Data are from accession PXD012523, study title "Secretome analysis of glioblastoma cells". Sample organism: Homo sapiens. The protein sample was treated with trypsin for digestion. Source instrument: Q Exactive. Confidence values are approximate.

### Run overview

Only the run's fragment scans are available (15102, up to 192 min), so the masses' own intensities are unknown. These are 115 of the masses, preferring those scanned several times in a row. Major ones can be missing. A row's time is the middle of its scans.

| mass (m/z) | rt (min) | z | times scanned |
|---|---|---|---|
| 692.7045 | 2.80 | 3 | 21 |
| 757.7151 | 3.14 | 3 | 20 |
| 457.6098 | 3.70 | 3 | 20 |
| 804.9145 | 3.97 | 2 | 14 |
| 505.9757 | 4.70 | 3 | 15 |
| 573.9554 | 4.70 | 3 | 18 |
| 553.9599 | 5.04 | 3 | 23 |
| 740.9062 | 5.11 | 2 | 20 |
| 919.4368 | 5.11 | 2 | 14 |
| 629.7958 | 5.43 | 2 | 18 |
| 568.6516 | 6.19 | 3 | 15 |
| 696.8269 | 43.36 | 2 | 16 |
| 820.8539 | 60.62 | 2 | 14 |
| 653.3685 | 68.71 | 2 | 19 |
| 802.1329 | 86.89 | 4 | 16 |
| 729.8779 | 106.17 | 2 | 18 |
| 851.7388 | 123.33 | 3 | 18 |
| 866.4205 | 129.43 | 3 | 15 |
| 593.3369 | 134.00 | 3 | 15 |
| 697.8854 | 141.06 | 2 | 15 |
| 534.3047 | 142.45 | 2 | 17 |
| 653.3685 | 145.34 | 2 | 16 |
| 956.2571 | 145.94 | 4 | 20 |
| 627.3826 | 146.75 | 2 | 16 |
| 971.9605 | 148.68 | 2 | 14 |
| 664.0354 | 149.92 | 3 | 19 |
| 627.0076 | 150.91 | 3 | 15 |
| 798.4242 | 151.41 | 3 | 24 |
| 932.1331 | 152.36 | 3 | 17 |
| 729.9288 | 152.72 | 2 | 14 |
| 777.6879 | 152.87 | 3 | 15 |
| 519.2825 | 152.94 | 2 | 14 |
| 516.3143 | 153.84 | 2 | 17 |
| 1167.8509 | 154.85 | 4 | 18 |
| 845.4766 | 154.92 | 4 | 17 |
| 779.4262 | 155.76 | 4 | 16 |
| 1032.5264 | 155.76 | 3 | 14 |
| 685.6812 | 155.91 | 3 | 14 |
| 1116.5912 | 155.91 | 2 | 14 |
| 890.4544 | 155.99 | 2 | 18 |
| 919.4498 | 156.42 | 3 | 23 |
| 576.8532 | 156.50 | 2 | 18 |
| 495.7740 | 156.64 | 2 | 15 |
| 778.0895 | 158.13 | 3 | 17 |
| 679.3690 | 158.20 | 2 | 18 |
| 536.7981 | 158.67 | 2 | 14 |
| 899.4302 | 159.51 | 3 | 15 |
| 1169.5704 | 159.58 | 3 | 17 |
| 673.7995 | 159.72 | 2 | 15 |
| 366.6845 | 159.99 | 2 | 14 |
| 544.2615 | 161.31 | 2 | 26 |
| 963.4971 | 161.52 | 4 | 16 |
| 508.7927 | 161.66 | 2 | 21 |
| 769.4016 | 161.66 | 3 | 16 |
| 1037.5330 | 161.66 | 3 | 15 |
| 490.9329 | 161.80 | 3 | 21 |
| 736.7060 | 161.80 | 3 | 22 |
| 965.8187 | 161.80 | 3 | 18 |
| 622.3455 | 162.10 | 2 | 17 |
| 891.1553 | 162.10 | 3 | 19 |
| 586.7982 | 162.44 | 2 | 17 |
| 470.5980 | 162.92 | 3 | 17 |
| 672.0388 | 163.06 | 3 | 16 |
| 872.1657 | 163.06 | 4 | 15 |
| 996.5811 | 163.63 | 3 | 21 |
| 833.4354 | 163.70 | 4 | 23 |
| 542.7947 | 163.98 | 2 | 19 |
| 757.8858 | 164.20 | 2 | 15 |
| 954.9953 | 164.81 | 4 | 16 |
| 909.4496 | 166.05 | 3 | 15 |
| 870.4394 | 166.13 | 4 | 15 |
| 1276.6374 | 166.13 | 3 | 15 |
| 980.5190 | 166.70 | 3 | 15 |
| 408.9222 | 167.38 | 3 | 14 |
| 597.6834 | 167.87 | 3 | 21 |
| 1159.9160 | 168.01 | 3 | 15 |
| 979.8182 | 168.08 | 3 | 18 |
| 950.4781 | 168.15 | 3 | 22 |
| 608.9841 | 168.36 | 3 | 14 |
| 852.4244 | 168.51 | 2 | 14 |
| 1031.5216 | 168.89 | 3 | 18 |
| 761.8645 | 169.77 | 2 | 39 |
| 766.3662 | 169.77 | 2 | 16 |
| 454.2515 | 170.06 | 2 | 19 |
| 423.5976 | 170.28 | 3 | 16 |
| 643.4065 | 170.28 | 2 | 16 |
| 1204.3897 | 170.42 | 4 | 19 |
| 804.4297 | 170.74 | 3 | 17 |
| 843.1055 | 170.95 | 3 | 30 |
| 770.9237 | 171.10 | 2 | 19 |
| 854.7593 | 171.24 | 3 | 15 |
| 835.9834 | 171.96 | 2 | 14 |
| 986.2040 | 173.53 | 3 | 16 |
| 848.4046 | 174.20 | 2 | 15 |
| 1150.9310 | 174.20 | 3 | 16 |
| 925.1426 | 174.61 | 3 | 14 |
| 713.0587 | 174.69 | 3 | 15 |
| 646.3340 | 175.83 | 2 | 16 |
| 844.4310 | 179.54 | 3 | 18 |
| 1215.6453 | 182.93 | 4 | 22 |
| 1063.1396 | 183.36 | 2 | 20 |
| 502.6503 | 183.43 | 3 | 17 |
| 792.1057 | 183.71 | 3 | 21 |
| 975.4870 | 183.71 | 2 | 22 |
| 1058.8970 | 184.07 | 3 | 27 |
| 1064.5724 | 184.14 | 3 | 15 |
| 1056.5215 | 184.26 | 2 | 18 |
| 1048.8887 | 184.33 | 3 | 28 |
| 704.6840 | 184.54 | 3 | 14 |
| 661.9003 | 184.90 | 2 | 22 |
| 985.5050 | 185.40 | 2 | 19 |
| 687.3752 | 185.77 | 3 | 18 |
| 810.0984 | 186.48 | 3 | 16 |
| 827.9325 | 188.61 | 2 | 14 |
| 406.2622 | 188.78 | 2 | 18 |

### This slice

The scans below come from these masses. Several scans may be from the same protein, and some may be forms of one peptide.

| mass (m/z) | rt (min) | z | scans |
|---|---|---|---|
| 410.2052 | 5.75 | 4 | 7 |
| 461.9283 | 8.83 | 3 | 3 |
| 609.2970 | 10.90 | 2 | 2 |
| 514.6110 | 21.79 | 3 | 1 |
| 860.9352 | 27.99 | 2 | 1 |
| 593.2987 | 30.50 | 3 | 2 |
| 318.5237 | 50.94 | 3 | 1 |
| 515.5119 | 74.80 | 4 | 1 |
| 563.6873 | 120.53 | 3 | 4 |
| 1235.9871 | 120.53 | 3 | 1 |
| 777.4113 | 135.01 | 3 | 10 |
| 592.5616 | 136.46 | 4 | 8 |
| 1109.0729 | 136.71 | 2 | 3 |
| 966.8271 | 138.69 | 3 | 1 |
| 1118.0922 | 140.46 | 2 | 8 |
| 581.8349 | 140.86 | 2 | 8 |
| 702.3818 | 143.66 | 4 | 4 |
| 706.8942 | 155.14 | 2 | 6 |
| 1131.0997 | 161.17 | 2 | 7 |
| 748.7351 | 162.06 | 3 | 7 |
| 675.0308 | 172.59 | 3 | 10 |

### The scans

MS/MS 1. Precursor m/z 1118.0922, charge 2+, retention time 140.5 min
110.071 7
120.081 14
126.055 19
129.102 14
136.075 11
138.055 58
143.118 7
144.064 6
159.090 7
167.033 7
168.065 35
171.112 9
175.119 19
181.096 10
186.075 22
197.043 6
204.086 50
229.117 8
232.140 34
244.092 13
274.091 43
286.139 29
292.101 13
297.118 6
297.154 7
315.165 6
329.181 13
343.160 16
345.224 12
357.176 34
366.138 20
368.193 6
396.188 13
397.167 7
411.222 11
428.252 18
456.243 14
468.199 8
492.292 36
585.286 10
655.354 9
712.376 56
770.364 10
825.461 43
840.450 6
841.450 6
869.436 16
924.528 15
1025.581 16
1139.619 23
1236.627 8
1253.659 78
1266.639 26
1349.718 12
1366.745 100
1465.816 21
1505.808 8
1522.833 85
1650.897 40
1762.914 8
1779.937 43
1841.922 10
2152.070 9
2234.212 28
Top hit: LGDAVEQGVINNTVLGYFIGR
Conf.: 99%
Assignments:
- y1, 175.119
- y2, 232.140
- y3, 345.224
- y4, 492.292
- y5, 655.354
- y6, 712.376
- y7, 825.461
- y8, 924.528
- y9, 1025.581
- y10, 1139.619
- y11, 1253.659
- y12, 1366.745
- y13, 1465.816
- y14, 1522.833
- y15, 1650.897
- y16, 1779.937
- b2, 171.112
- b3, 286.139
- b4, 357.176
- b5, 456.243
- b6, 585.286
- b8, 770.364
- b9, 869.436
- y11-NH3, 1236.627
- y12-NH3, 1349.718
- y16-NH3, 1762.914
- a2, 143.118
- a4, 329.181
- a5, 428.252
- int VE, 229.117
- int GDA, 244.092
- int NTV-H2O, 297.154
- int NTV, 315.165
- int GDAV, 343.160
- imm. F, 120.081
- imm. Y, 136.075

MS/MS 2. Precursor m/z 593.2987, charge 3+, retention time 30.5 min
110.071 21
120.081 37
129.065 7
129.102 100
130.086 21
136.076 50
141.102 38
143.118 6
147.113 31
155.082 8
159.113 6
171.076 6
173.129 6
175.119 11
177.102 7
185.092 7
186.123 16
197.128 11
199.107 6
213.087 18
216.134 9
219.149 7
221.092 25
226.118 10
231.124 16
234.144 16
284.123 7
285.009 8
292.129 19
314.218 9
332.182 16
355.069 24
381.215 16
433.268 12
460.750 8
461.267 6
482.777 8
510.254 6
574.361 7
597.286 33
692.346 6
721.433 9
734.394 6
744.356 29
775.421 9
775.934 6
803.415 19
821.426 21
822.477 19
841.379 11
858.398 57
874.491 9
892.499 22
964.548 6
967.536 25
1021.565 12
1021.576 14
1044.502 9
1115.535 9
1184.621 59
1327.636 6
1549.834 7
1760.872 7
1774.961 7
Top hit: [Carbamidomethyl]-KKHPDASVNFSEFSK
Conf.: 65%
Other possibilities: K[Carbamidomethyl]KHPDASVNFSEFSK, 5%
Positional isomers that this scan does not fully resolve.
Assignments for the first candidate:
- y1, 147.113
- y2, 234.144
- y3, 381.215
- y4, 510.254
- y5, 597.286
- y6, 744.356
- y7, 858.398
- y9, 1044.502
- y10, 1115.535
- b1, 186.123
- b2, 314.218
- b5²⁺, 332.182
- b6, 734.394
- b7, 821.426
- b8²⁺, 460.750
- y1-H2O, 129.102
- y1-NH3, 130.086
- y2-H2O, 216.134
- y7-NH3, 841.379
- b3-H2O, 433.268
- b7-H2O, 803.415
- int PDA, 284.123
- imm. H, 110.071
- imm. F, 120.081

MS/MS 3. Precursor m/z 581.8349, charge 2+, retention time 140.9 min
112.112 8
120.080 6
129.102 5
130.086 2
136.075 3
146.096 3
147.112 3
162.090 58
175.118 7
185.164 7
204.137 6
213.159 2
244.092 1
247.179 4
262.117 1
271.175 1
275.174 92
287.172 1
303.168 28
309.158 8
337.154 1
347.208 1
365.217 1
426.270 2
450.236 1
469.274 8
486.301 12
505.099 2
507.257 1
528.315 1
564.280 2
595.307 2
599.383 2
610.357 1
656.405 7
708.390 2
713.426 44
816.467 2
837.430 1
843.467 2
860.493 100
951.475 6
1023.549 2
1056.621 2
Top hit: [Delta:H(2)C(2)]-IYFGGLPTLR
Conf.: 85%
Assignments:
- y1, 175.118
- y4, 486.301
- y5, 599.383
- y6, 656.405
- y7, 713.426
- y8, 860.493
- y9, 1023.549
- b2, 303.168
- b3, 450.236
- b4, 507.257
- b5, 564.280
- y2-NH3, 271.175
- y4-NH3, 469.274
- y8-NH3, 843.467
- a1, 112.112
- a2, 275.174
- int FGG, 262.117
- imm. F, 120.080
- imm. Y, 136.075

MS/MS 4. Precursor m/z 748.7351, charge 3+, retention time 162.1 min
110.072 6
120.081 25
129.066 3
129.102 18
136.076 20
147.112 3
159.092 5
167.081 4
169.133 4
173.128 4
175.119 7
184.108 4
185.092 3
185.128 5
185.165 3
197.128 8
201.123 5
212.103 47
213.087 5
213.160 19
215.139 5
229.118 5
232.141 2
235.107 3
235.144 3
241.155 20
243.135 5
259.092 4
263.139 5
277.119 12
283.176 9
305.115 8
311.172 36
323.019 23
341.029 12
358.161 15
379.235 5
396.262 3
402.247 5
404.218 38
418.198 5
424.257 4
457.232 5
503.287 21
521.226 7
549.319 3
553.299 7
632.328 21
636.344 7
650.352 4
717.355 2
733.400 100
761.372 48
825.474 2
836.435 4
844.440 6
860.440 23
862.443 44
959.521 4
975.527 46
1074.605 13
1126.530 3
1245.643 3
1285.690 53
Top hit: [Delta:H(2)C(2)]-TLYVEEVVPNVIEPSFGLGR
Conf.: 90%
Assignments:
- y1, 175.119
- y2, 232.141
- y4, 402.247
- y5, 549.319
- y6, 636.344
- y7, 733.400
- y8, 862.443
- y9, 975.527
- y10, 1074.605
- y12, 1285.690
- b2, 241.155
- b3, 404.218
- b4, 503.287
- b5, 632.328
- b6, 761.372
- b7, 860.440
- y8-H2O, 844.440
- a2, 213.160
- int PS-H2O, 167.081
- int VP-CO, 169.133
- int PN-CO, 184.108
- int PS, 185.092
- int VP, 197.128
- int VE-CO, 201.123
- int PN, 212.103
- int IE-CO, 215.139
- int VE, 229.118
- int SF, 235.107
- int YV-CO, 235.144
- int IE, 243.135
- int EE, 259.092
- int YV, 263.139
- int VPN, 311.172
- int VEE, 358.161
- int PNVI, 424.257
- int VEEV, 457.232
- int YVEE, 521.226
- int PNVIE, 553.299
- int PNVIEP, 650.352
- imm. F, 120.081
- imm. Y, 136.076

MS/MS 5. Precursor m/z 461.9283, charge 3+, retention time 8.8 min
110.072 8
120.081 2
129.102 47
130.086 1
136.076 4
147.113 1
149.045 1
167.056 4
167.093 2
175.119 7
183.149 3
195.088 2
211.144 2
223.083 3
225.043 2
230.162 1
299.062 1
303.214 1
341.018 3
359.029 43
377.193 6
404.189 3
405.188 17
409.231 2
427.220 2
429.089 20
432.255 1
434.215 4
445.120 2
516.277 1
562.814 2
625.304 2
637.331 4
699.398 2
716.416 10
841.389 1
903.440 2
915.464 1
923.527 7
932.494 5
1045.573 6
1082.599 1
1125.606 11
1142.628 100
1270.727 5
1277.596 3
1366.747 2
Top hit: [Acetyl]-AKPLTDQEKRR
Conf.: 99%
Assignments:
- y1, 175.119
- y3²⁺, 230.162
- y5, 716.416
- y7, 932.494
- y8, 1045.573
- y9, 1142.628
- y10, 1270.727
- y7-NH3, 915.464
- y9-NH3, 1125.606
- y9-H2O²⁺, 562.814
- int PL-CO, 183.149
- int PL, 211.144
- int PLTD, 427.220

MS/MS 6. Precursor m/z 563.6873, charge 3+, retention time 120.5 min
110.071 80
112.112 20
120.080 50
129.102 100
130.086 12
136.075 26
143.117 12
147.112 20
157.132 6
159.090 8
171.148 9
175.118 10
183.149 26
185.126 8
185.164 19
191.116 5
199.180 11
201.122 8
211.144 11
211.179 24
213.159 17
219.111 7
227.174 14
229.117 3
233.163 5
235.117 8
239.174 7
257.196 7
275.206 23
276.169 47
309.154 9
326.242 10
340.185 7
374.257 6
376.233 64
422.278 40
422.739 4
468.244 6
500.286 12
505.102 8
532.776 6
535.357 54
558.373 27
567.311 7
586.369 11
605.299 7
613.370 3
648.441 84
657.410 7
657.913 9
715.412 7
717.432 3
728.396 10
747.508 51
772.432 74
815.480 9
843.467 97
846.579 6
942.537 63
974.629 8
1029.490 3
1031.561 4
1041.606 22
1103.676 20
Top hit: [Delta:H(2)C(2)]-VLHPLEGAVVIIFKK
Conf.: 80%
Assignments:
- y1, 147.112
- y2, 275.206
- y3, 422.278
- y4, 535.357
- y5, 648.441
- y6, 747.508
- y6²⁺, 374.257
- y7, 846.579
- y9, 974.629
- y10, 1103.676
- y12²⁺, 657.410
- b2, 239.174
- b3, 376.233
- b5, 586.369
- b6, 715.412
- b7, 772.432
- b8, 843.467
- b9, 942.537
- b10, 1041.606
- y1-H2O, 129.102
- y1-NH3, 130.086
- y2-H2O, 257.196
- y13-NH3²⁺, 717.432
- a2, 211.179
- a5, 558.373
- int PL-CO, 183.149
- int VI-CO, 185.164
- int II-CO, 199.180
- int PL, 211.144
- int VI, 213.159
- int II, 227.174
- int HP, 235.117
- int FK, 276.169
- int VII, 326.242
- int PLE, 340.185
- int PLEGA, 468.244
- int PLEGAV, 567.311
- imm. H, 110.071
- imm. F, 120.080
- y12²⁺ isotope, 657.913

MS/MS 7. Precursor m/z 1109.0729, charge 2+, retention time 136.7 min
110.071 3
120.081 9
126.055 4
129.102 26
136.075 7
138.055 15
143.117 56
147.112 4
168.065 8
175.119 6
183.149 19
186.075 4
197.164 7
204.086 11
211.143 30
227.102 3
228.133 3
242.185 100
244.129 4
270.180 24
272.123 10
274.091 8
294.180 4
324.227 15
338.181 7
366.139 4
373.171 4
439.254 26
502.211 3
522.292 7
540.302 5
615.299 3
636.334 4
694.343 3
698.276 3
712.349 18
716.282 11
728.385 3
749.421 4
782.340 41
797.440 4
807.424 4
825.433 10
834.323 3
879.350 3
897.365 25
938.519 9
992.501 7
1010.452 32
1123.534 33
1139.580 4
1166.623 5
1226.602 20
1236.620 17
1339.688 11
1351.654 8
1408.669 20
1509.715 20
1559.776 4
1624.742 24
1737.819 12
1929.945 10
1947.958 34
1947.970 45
Top hit: [Carbamidomethyl]-LVPLLDTGDIIIDGGNSEYR
Conf.: 70%
Assignments:
- y1, 175.119
- y2, 338.181
- y7, 782.340
- y8, 897.365
- y9, 1010.452
- y10, 1123.534
- y11, 1236.620
- y12, 1351.654
- y13, 1408.669
- y14, 1509.715
- y15, 1624.742
- y16, 1737.819
- y18, 1947.970
- b2, 270.180
- y8-H2O, 879.350
- y18-H2O, 1929.945
- a1, 143.117
- a2, 242.185
- int PL-CO, 183.149
- int PL, 211.143
- int PLL, 324.227
- int PLLD, 439.254
- int PLLDT, 540.302
- imm. Y, 136.075

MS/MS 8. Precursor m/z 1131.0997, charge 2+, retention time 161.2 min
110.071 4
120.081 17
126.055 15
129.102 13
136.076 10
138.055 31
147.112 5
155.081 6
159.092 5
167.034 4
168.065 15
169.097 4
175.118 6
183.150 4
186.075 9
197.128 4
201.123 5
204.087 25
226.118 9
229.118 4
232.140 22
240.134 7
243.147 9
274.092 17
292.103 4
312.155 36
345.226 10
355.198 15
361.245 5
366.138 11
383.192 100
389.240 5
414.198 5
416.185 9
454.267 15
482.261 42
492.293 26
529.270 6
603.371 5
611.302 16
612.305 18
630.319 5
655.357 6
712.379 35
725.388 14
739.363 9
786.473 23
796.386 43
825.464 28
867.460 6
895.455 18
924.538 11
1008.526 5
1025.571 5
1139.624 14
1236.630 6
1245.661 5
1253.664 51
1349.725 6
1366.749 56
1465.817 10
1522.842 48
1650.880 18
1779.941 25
Compared with scan 1, this peptide measures about 26.01 Da heavier. The peaks in common include scan 1's y8, y9, y10, y11, y12, y13, y14 and y16. Shifted by that mass: scan 1's b2 to 197.128, b3 to 312.155, b4 to 383.192, b5 to 482.261, b6 to 611.302.
Top hit: [Delta:H(2)C(2)]-LGDAVEQGVINNTVLGYFIGR
Conf.: 90%
Assignments:
- y1, 175.118
- y2, 232.140
- y3, 345.226
- y4, 492.293
- y5, 655.357
- y6, 712.379
- y7, 825.464
- y8, 924.538
- y9, 1025.571
- y10, 1139.624
- y11, 1253.664
- y12, 1366.749
- y13, 1465.817
- y14, 1522.842
- y16, 1779.941
- b2, 197.128
- b3, 312.155
- b4, 383.192
- b5, 482.261
- b6, 611.302
- b7, 739.363
- b8, 796.386
- b9, 895.455
- b12, 1236.630
- y12-NH3, 1349.725
- a4, 355.198
- a5, 454.267
- a9, 867.460
- int TV, 201.123
- int VE, 229.118
- int VEQG, 414.198
- imm. F, 120.081
- imm. Y, 136.076

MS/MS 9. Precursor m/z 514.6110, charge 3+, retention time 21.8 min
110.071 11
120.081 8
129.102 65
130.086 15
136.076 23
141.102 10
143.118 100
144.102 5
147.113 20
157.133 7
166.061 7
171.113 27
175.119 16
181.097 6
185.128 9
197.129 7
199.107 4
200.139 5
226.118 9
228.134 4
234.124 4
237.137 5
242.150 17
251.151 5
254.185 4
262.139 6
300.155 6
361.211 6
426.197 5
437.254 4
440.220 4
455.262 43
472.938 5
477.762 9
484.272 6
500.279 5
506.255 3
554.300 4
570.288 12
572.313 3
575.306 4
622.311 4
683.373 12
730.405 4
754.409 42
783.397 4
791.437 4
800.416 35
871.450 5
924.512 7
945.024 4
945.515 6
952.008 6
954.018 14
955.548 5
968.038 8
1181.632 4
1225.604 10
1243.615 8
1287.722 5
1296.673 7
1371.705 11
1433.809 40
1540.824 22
Top hit: [Carbamidomethyl]-LKEDKAPQVDVDK
Conf.: 85%
Assignments:
- y1, 147.113
- y2, 262.139
- y3, 361.211
- y5, 575.306
- y7, 800.416
- y8, 871.450
- y9²⁺, 500.279
- y11, 1243.615
- y11²⁺, 622.311
- y12, 1371.705
- b1, 171.113
- b10, 1181.632
- y1-H2O, 129.102
- y1-NH3, 130.086
- y7-NH3, 783.397
- y11-H2O, 1225.604
- b2-H2O²⁺, 141.102
- a1, 143.118

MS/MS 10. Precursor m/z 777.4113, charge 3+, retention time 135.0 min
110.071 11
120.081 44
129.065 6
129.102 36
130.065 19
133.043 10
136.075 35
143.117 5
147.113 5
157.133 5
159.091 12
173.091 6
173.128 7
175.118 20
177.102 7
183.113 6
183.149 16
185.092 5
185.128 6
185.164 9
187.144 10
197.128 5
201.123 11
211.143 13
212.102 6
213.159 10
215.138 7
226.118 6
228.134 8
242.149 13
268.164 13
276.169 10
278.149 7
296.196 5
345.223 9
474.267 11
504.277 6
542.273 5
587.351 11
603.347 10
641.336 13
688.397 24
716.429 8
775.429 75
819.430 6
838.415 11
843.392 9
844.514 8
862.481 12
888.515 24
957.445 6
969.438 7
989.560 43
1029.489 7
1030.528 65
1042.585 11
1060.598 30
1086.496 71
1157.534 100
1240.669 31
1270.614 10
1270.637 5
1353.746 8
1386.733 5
Top hit: FVTH[Carbamidomethyl]VSDWGALATISTLEAVR
Conf.: 60%
Other possibilities: [Carbamidomethyl]-FVTHVSDWGALATISTLEAVR, 5%
Positional isomers that this scan does not fully resolve.
Assignments for the first candidate:
- y1, 175.118
- y3, 345.223
- y4, 474.267
- y5, 587.351
- y6, 688.397
- y7, 775.429
- y8, 888.515
- y9, 989.560
- y10, 1060.598
- b4, 542.273
- b5, 641.336
- b7, 843.392
- b9, 1086.496
- b10, 1157.534
- b11, 1270.614
- y10-H2O, 1042.585
- int GA, 129.065
- int AL-CO, 157.133
- int AT, 173.091
- int VT-CO, 173.128
- int VT-H2O, 183.113
- int AL, 185.128
- int TI-CO, 187.144
- int TI-H2O, 197.128
- int VT, 201.123
- int TI, 215.138
- int GAL, 242.149
- imm. H, 110.071
- imm. F, 120.081
- imm. W, 159.091

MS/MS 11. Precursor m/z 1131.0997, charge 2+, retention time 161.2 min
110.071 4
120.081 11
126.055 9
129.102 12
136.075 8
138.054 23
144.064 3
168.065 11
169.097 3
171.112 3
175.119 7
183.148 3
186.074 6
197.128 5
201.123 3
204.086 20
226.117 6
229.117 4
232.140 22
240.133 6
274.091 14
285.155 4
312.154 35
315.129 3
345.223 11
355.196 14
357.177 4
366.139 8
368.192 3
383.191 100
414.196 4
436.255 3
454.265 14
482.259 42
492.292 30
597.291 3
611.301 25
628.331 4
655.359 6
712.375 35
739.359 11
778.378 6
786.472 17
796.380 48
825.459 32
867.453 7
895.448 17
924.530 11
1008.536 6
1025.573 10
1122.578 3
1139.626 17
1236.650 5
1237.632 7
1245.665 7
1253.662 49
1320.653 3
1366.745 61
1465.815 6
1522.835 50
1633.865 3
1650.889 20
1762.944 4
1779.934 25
The same precursor as scan 8 and at about the same time. Shared peaks include that scan's y8, y9, y10, y11, y12, y13, y14 and y16.
Top hit: [Delta:H(2)C(2)]-LGDAVEQGVINNTVLGYFIGR
Conf.: 90%
Assignments:
- y1, 175.119
- y2, 232.140
- y3, 345.223
- y4, 492.292
- y5, 655.359
- y6, 712.375
- y7, 825.459
- y8, 924.530
- y9, 1025.573
- y10, 1139.626
- y11, 1253.662
- y12, 1366.745
- y13, 1465.815
- y14, 1522.835
- y15, 1650.889
- y16, 1779.934
- b2, 197.128
- b3, 312.154
- b4, 383.191
- b5, 482.259
- b6, 611.301
- b7, 739.359
- b8, 796.380
- b9, 895.448
- b10, 1008.536
- b11, 1122.578
- y15-NH3, 1633.865
- b8-H2O, 778.378
- a4, 355.196
- a5, 454.265
- a9, 867.453
- int AV, 171.112
- int TV, 201.123
- int VE, 229.117
- int QGV, 285.155
- int EQG, 315.129
- int VEQ, 357.177
- int VEQG, 414.196
- imm. F, 120.081
- imm. Y, 136.075

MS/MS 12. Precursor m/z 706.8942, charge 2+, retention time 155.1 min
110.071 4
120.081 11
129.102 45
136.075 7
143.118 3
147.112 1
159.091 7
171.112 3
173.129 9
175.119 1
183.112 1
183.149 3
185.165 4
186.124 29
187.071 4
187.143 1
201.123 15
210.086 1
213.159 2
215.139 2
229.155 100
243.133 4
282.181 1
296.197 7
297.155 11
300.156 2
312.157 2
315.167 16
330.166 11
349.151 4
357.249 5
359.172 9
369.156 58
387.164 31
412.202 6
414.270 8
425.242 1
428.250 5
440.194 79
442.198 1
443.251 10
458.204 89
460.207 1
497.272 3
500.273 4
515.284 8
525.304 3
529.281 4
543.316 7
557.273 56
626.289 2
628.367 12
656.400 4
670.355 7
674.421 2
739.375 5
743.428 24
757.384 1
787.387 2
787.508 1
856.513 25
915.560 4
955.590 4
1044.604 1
Top hit: unassigned

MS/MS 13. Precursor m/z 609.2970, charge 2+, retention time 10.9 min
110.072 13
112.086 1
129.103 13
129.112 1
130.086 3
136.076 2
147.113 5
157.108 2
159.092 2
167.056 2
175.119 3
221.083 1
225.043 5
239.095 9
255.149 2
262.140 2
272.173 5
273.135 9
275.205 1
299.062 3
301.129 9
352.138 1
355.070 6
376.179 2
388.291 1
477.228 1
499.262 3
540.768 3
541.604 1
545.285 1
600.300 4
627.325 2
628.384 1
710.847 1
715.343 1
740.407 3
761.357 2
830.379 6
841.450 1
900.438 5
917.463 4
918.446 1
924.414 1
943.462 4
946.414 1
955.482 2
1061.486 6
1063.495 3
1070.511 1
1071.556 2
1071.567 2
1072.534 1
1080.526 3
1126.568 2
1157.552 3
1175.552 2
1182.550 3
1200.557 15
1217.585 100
Top hit: HYC[Carbamidomethyl]ESLRPR
Conf.: 99%
Assignments:
- y1, 175.119
- y2, 272.173
- y5, 628.384
- y7, 917.463
- y8, 1080.526
- y8²⁺, 540.768
- b2, 301.129
- b7, 946.414
- y1-H2O, 157.108
- y2-NH3, 255.149
- y6-NH3, 740.407
- y7-NH3, 900.438
- y8-NH3, 1063.495
- a2, 273.135
- parent, 1217.585
- imm. H, 110.072
- imm. R-NH3, 112.086
- imm. Y, 136.076

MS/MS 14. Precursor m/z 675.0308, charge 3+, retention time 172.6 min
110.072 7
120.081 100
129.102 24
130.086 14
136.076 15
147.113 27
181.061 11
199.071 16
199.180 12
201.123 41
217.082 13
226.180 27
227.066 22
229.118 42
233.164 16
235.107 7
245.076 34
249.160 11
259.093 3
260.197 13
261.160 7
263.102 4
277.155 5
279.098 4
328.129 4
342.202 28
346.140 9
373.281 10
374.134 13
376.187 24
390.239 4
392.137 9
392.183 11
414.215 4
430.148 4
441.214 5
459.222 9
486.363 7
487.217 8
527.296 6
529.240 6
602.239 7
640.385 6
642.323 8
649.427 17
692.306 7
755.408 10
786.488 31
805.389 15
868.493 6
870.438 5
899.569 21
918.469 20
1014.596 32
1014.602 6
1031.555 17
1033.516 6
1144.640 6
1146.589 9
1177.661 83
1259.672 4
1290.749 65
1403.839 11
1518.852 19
Top hit: EDFLDILYDIHYILIK
Conf.: 99%
Assignments:
- y1, 147.113
- y2, 260.197
- y3, 373.281
- y4, 486.363
- y5, 649.427
- y6, 786.488
- y7, 899.569
- y8, 1014.596
- y9, 1177.661
- y10, 1290.749
- y11, 1403.839
- y12, 1518.852
- b2, 245.076
- y1-H2O, 129.102
- y1-NH3, 130.086
- b2-H2O, 227.066
- b3-H2O, 374.134
- b4-H2O, 487.217
- b5-H2O, 602.239
- a2, 217.082
- int LD-CO, 201.123
- int LD, 229.118
- int FL-CO, 233.164
- int DF-CO, 235.107
- int LY-CO, 249.160
- int FL, 261.160
- int DF, 263.102
- int LY, 277.155
- int YD, 279.098
- int LDI, 342.202
- int DFL, 376.187
- int ILY, 390.239
- int LYD, 392.183
- int IHY, 414.215
- int IHYI, 527.296
- int YDIH, 529.240
- imm. H, 110.072
- imm. F, 120.081
- imm. Y, 136.076

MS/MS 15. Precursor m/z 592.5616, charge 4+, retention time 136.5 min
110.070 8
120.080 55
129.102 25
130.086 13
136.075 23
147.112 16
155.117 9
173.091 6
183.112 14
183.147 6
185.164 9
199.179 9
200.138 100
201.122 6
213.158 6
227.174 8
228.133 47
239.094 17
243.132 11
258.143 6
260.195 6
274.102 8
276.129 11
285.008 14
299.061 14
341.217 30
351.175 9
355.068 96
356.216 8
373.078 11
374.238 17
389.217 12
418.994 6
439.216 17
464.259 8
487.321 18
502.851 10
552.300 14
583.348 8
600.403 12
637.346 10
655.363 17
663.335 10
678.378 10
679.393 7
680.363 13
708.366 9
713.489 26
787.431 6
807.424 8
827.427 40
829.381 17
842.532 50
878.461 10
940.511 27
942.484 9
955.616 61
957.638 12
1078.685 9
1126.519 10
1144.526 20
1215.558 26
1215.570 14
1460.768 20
Top hit: VNHLYSDLSDALVIFQLYEK
Conf.: 99%
Assignments:
- y1, 147.112
- y3, 439.216
- y4, 552.300
- y5, 680.363
- y6, 827.427
- y7, 940.511
- b3, 351.175
- b4, 464.259
- b7, 829.381
- b10, 1144.526
- b11, 1215.570
- y1-H2O, 129.102
- y1-NH3, 130.086
- y2-H2O, 258.143
- y5-NH3, 663.335
- b10-H2O, 1126.519
- int SDA, 274.102
- int IFQ, 389.217
- imm. H, 110.070
- imm. F, 120.080
- imm. Y, 136.075

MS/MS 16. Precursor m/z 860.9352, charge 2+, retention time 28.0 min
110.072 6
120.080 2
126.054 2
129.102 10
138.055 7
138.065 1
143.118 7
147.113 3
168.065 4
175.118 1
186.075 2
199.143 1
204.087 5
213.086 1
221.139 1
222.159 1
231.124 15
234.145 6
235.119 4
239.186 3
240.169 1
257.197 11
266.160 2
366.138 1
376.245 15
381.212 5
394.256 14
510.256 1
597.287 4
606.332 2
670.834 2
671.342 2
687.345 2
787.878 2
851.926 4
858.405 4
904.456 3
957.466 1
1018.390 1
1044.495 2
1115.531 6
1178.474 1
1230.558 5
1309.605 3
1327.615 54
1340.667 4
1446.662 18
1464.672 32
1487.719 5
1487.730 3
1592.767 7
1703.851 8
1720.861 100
Top hit: KKHPDASVNFSEFSK
Conf.: 99%
Assignments:
- y1, 147.113
- y2, 234.145
- y3, 381.212
- y4, 510.256
- y5, 597.287
- y7, 858.405
- y8, 957.466
- y9, 1044.495
- y10, 1115.531
- y11, 1230.558
- y12, 1327.615
- y13, 1464.672
- y14, 1592.767
- b2, 257.197
- b3, 394.256
- b5, 606.332
- b12, 1340.667
- b12²⁺, 670.834
- b13, 1487.730
- b14²⁺, 787.878
- y1-H2O, 129.102
- y12-H2O, 1309.605
- y13-H2O, 1446.662
- b2-H2O, 239.186
- b2-NH3, 240.169
- b3-H2O, 376.245
- parent-H2O²⁺, 851.926
- parent, 1720.861
- int PD, 213.086
- int HP, 235.119
- int KH, 266.160
- imm. H, 110.072
- imm. F, 120.080
- b12²⁺ isotope, 671.342

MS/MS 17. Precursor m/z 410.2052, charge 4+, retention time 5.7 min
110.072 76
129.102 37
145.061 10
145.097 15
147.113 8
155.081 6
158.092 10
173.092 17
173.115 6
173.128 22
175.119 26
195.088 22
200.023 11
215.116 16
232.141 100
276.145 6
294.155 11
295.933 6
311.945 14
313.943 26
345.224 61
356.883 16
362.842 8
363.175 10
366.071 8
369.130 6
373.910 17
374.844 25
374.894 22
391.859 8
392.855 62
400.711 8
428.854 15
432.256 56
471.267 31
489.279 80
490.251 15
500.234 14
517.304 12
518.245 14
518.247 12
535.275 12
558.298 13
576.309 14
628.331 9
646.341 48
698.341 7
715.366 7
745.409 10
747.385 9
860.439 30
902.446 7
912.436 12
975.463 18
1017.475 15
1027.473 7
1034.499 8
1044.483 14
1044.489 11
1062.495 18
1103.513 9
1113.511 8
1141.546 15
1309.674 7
Top hit: HGVSHKVDDSSGSIGR
Conf.: 99%
Assignments:
- y1, 175.119
- y2, 232.141
- y3, 345.224
- y3²⁺, 173.115
- y4, 432.256
- y5, 489.279
- y6, 576.309
- b2, 195.088
- b3, 294.155
- b5, 518.247
- b6, 646.341
- b7, 745.409
- b8, 860.439
- b9, 975.463
- b10, 1062.495
- y1-NH3, 158.092
- y2-NH3, 215.116
- y5-H2O, 471.267
- y6-H2O, 558.298
- b3-H2O, 276.145
- b4-H2O, 363.175
- b5-H2O, 500.234
- b6-H2O, 628.331
- b10-H2O, 1044.483
- a5, 490.251
- a10, 1034.499
- int SG, 145.061
- imm. H, 110.072

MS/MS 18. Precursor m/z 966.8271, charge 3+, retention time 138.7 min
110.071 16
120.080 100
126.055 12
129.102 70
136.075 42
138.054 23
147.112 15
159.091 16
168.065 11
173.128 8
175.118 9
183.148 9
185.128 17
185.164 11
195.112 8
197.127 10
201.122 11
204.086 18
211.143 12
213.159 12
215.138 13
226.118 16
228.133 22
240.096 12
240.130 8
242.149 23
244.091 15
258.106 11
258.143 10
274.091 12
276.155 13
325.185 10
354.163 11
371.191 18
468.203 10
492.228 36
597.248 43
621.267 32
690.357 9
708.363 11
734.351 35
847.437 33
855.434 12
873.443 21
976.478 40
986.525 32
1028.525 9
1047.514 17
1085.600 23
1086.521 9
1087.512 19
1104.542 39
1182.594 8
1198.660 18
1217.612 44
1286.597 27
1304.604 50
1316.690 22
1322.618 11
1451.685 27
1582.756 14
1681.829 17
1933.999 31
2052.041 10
Top hit: [Gln->pyro-Glu]-QELNEPPKQSTSFLVLQEILESEEK
Conf.: 99%
Assignments:
- y1, 147.112
- y2, 276.155
- y4, 492.228
- y5, 621.267
- y6, 734.351
- y7, 847.437
- y8, 976.478
- y9, 1104.542
- y10, 1217.612
- y11, 1316.690
- b3, 354.163
- b4, 468.203
- b5, 597.248
- b9, 1047.514
- b12, 1322.618
- b14, 1582.756
- b15, 1681.829
- b18, 2052.041
- y1-H2O, 129.102
- y2-H2O, 258.143
- y9-H2O, 1086.521
- y9-NH3, 1087.512
- b12-H2O, 1304.604
- b13-H2O, 1451.685
- int LV-CO, 185.164
- int PP, 195.112
- int LV, 213.159
- int LN, 228.133
- int QE-H2O, 240.096
- int LQ, 242.149
- int NE, 244.091
- int QE, 258.106
- int LQE, 371.191
- imm. F, 120.080

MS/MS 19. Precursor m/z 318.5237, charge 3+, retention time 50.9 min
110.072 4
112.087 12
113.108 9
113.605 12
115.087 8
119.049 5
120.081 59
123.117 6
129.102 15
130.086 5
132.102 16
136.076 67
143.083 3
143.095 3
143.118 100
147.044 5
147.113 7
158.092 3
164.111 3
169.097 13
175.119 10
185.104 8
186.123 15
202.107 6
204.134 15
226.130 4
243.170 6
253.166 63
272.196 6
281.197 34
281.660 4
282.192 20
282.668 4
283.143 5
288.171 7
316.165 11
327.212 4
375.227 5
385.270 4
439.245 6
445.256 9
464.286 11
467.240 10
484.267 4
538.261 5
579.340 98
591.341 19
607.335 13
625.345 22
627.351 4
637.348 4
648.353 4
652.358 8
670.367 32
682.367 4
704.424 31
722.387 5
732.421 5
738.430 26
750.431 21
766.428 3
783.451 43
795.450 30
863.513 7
Top hit: AVYRLFGK
Conf.: 98%
Assignments:
- y1, 147.113
- y2, 204.134
- y4, 464.286
- y6, 783.451
- b6, 750.431
- y1-H2O, 129.102
- y1-NH3, 130.086
- y2-H2O, 186.123
- y6-NH3, 766.428
- b3-H2O, 316.165
- b6-H2O, 732.421
- a2, 143.118
- imm. R-NH3, 112.087
- imm. F, 120.081
- imm. Y, 136.076

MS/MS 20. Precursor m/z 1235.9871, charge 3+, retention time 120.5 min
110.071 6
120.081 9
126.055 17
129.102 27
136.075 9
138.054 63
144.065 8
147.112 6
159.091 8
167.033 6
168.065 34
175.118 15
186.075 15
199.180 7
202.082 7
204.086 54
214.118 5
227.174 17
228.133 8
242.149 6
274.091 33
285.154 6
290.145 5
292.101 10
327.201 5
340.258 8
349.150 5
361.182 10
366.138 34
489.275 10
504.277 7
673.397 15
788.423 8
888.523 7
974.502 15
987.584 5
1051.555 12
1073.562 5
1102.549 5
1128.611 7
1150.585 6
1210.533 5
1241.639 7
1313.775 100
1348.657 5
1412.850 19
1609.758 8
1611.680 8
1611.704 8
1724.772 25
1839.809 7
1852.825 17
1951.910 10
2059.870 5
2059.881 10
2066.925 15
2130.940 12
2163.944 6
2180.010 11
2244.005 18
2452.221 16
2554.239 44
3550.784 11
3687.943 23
Top hit: VNAWTSGHNDQSQWLQVDLLVPTKVTGIITQGAK with an M+1 precursor
Conf.: 90%
Assignments:
- y1, 147.112
- y5, 504.277
- y9, 888.523
- y10, 987.584
- y13, 1313.775
- y14, 1412.850
- b2, 214.118
- b3, 285.154
- b11, 1210.533
- b14, 1611.704
- b15, 1724.772
- b16, 1852.825
- b17, 1951.910
- b18, 2066.925
- b19, 2180.010
- y1-H2O, 129.102
- int PTK, 327.201
- imm. H, 110.071
- imm. W, 159.091

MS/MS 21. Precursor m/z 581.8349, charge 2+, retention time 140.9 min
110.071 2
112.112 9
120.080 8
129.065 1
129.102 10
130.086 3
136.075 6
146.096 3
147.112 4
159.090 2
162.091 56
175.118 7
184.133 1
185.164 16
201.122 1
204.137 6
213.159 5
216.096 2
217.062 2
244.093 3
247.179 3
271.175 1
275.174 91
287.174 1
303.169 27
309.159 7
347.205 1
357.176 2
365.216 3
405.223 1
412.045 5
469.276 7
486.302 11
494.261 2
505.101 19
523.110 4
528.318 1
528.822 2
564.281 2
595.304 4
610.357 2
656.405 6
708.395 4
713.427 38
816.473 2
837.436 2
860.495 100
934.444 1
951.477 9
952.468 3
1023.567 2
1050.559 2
The same precursor as scan 3 and at about the same time. Shared peaks include that scan's b2, b5, y1, y4, y6, y7, y8 and y9.
Top hit: [Delta:H(2)C(2)]-IYFGGLPTLR
Conf.: 85%
Assignments:
- y1, 175.118
- y4, 486.302
- y6, 656.405
- y7, 713.427
- y8, 860.495
- y9, 1023.567
- b2, 303.169
- b5, 564.281
- y2-NH3, 271.175
- y4-NH3, 469.276
- a1, 112.112
- a2, 275.174
- imm. F, 120.080
- imm. Y, 136.075

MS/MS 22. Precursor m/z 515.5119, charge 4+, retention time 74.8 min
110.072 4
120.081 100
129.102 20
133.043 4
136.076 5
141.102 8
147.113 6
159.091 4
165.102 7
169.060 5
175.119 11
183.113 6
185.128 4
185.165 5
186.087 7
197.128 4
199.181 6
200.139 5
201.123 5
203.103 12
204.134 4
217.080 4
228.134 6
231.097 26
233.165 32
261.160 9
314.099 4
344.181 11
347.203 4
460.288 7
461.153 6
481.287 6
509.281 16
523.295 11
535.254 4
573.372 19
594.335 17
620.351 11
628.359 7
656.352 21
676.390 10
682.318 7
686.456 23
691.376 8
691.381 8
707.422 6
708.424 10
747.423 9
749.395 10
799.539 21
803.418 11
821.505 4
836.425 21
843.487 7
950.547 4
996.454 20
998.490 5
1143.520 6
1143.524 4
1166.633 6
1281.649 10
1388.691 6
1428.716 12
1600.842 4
Top hit: RPPSAFFLFC[Carbamidomethyl]SE[Carbamidomethyl]YRPK
Conf.: 25%
Other possibilities: RPPSAFFLFC[Carbamidomethyl]SEYRPK[Carbamidomethyl], 15%
Positional isomers that this scan does not fully resolve.
Assignments for the first candidate:
- y1, 147.113
- y5, 749.395
- y6, 836.425
- y7, 996.454
- y8, 1143.524
- b5, 509.281
- b6, 656.352
- b7, 803.418
- y1-H2O, 129.102
- a5, 481.287
- a6, 628.359
- imm. F, 120.081
- imm. C(cam), 133.043
- imm. Y, 136.076

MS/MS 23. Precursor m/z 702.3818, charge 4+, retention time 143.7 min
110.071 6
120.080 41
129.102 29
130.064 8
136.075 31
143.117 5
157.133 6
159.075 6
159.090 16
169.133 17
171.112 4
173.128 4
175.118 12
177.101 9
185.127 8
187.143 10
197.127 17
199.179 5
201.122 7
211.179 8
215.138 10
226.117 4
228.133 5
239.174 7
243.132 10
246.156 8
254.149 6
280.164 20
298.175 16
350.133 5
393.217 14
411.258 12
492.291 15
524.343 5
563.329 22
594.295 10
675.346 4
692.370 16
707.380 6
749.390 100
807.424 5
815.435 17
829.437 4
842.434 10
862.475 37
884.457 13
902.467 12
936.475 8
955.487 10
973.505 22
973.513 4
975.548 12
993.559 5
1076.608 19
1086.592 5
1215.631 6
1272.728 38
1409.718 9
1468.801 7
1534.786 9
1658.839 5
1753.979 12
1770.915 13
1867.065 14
Top hit: GTGKWTAISALEYGVPVTLIGEAVFAR
Conf.: 99%
Assignments:
- y1, 175.118
- y2, 246.156
- y3, 393.217
- y4, 492.291
- y5, 563.329
- y6, 692.370
- y7, 749.390
- y8, 862.475
- y9, 975.548
- y10, 1076.608
- y12, 1272.728
- b2, 159.075
- b8, 815.435
- b9, 902.467
- b10, 973.513
- b11, 1086.592
- b12, 1215.631
- b15, 1534.786
- y6-NH3, 675.346
- b9-H2O, 884.457
- b10-H2O, 955.487
- b16-H2O²⁺, 807.424
- int IG-CO, 143.117
- int AI-CO, 157.133
- int VP-CO, 169.133
- int IG, 171.112
- int IS-CO, 173.128
- int AI, 185.127
- int TL-CO, 187.143
- int VP, 197.127
- int IS, 201.122
- int TL, 215.138
- int LE, 243.132
- int GVP, 254.149
- int PVT-H2O, 280.164
- int PVT, 298.175
- int EYG, 350.133
- int PVTL, 411.258
- int PVTLI, 524.343
- imm. F, 120.080
- imm. Y, 136.075
- imm. W, 159.090

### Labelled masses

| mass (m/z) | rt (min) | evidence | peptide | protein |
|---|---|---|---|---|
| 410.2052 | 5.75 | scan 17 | HGVSHKVDDSSGSIGR | GARS1 |
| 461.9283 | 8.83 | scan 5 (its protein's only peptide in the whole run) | [Acetyl]-AKPLTDQEKRR | PYGL (rests on one peptide) |
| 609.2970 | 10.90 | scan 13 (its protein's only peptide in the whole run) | HYC[Carbamidomethyl]ESLRPR | LMCD1 (rests on one peptide) |
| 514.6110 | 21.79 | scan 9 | [Carbamidomethyl]-LKEDKAPQVDVDK | GARS1 |
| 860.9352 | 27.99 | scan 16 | KKHPDASVNFSEFSK | HMGB1 |
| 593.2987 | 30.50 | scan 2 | [Carbamidomethyl]-KKHPDASVNFSEFSK (uncertain) | HMGB1, if the peptide is right |
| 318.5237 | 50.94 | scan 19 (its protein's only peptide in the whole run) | AVYRLFGK | OSBPL6 (rests on one peptide) |
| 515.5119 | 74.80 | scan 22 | RPPSAFFLFC[Carbamidomethyl]SE[Carbamidomethyl]YRPK (only a guess) | HMGB1, if the peptide is right |
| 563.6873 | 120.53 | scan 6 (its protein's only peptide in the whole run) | [Delta:H(2)C(2)]-VLHPLEGAVVIIFKK (uncertain) | ALCAM, if the peptide is right (rests on one peptide) |
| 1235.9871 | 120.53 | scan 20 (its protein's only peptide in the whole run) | VNAWTSGHNDQSQWLQVDLLVPTKVTGIITQGAK with an M+1 precursor | EDIL3 (rests on one peptide) |
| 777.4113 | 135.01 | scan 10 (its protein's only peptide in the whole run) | FVTH[Carbamidomethyl]VSDWGALATISTLEAVR (uncertain) | CREG1, if the peptide is right (rests on one peptide) |
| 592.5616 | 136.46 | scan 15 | VNHLYSDLSDALVIFQLYEK | LCP1 |
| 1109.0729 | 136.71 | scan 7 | [Carbamidomethyl]-LVPLLDTGDIIIDGGNSEYR (uncertain) | PGD, if the peptide is right |
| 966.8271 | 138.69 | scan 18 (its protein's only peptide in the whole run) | [Gln->pyro-Glu]-QELNEPPKQSTSFLVLQEILESEEK | PDLIM1 (rests on one peptide) |
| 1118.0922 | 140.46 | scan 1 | LGDAVEQGVINNTVLGYFIGR | GARS1 |
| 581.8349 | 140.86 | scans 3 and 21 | [Delta:H(2)C(2)]-IYFGGLPTLR | LAMA2 |
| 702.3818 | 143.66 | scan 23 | GTGKWTAISALEYGVPVTLIGEAVFAR | PGD |
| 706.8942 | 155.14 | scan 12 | no label | - |
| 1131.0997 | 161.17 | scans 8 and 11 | [Delta:H(2)C(2)]-LGDAVEQGVINNTVLGYFIGR | GARS1 |
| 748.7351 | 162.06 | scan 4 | [Delta:H(2)C(2)]-TLYVEEVVPNVIEPSFGLGR | GARS1 |
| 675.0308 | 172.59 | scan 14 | EDFLDILYDIHYILIK | LAMA2 |

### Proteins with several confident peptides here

- Scans 1, 4, 8, 9, 11 and 17: 4 peptides of Glycine--tRNA ligase (GARS1, P41250). These scans cover residues 81-93, 392-412, 564-583 and 641-656 of its 739 residues.
- Scans 3, 14 and 21: 2 peptides of Laminin subunit alpha-2 (LAMA2, P24043). These scans cover residues 1327-1342 and 2468-2477 of its 3122 residues.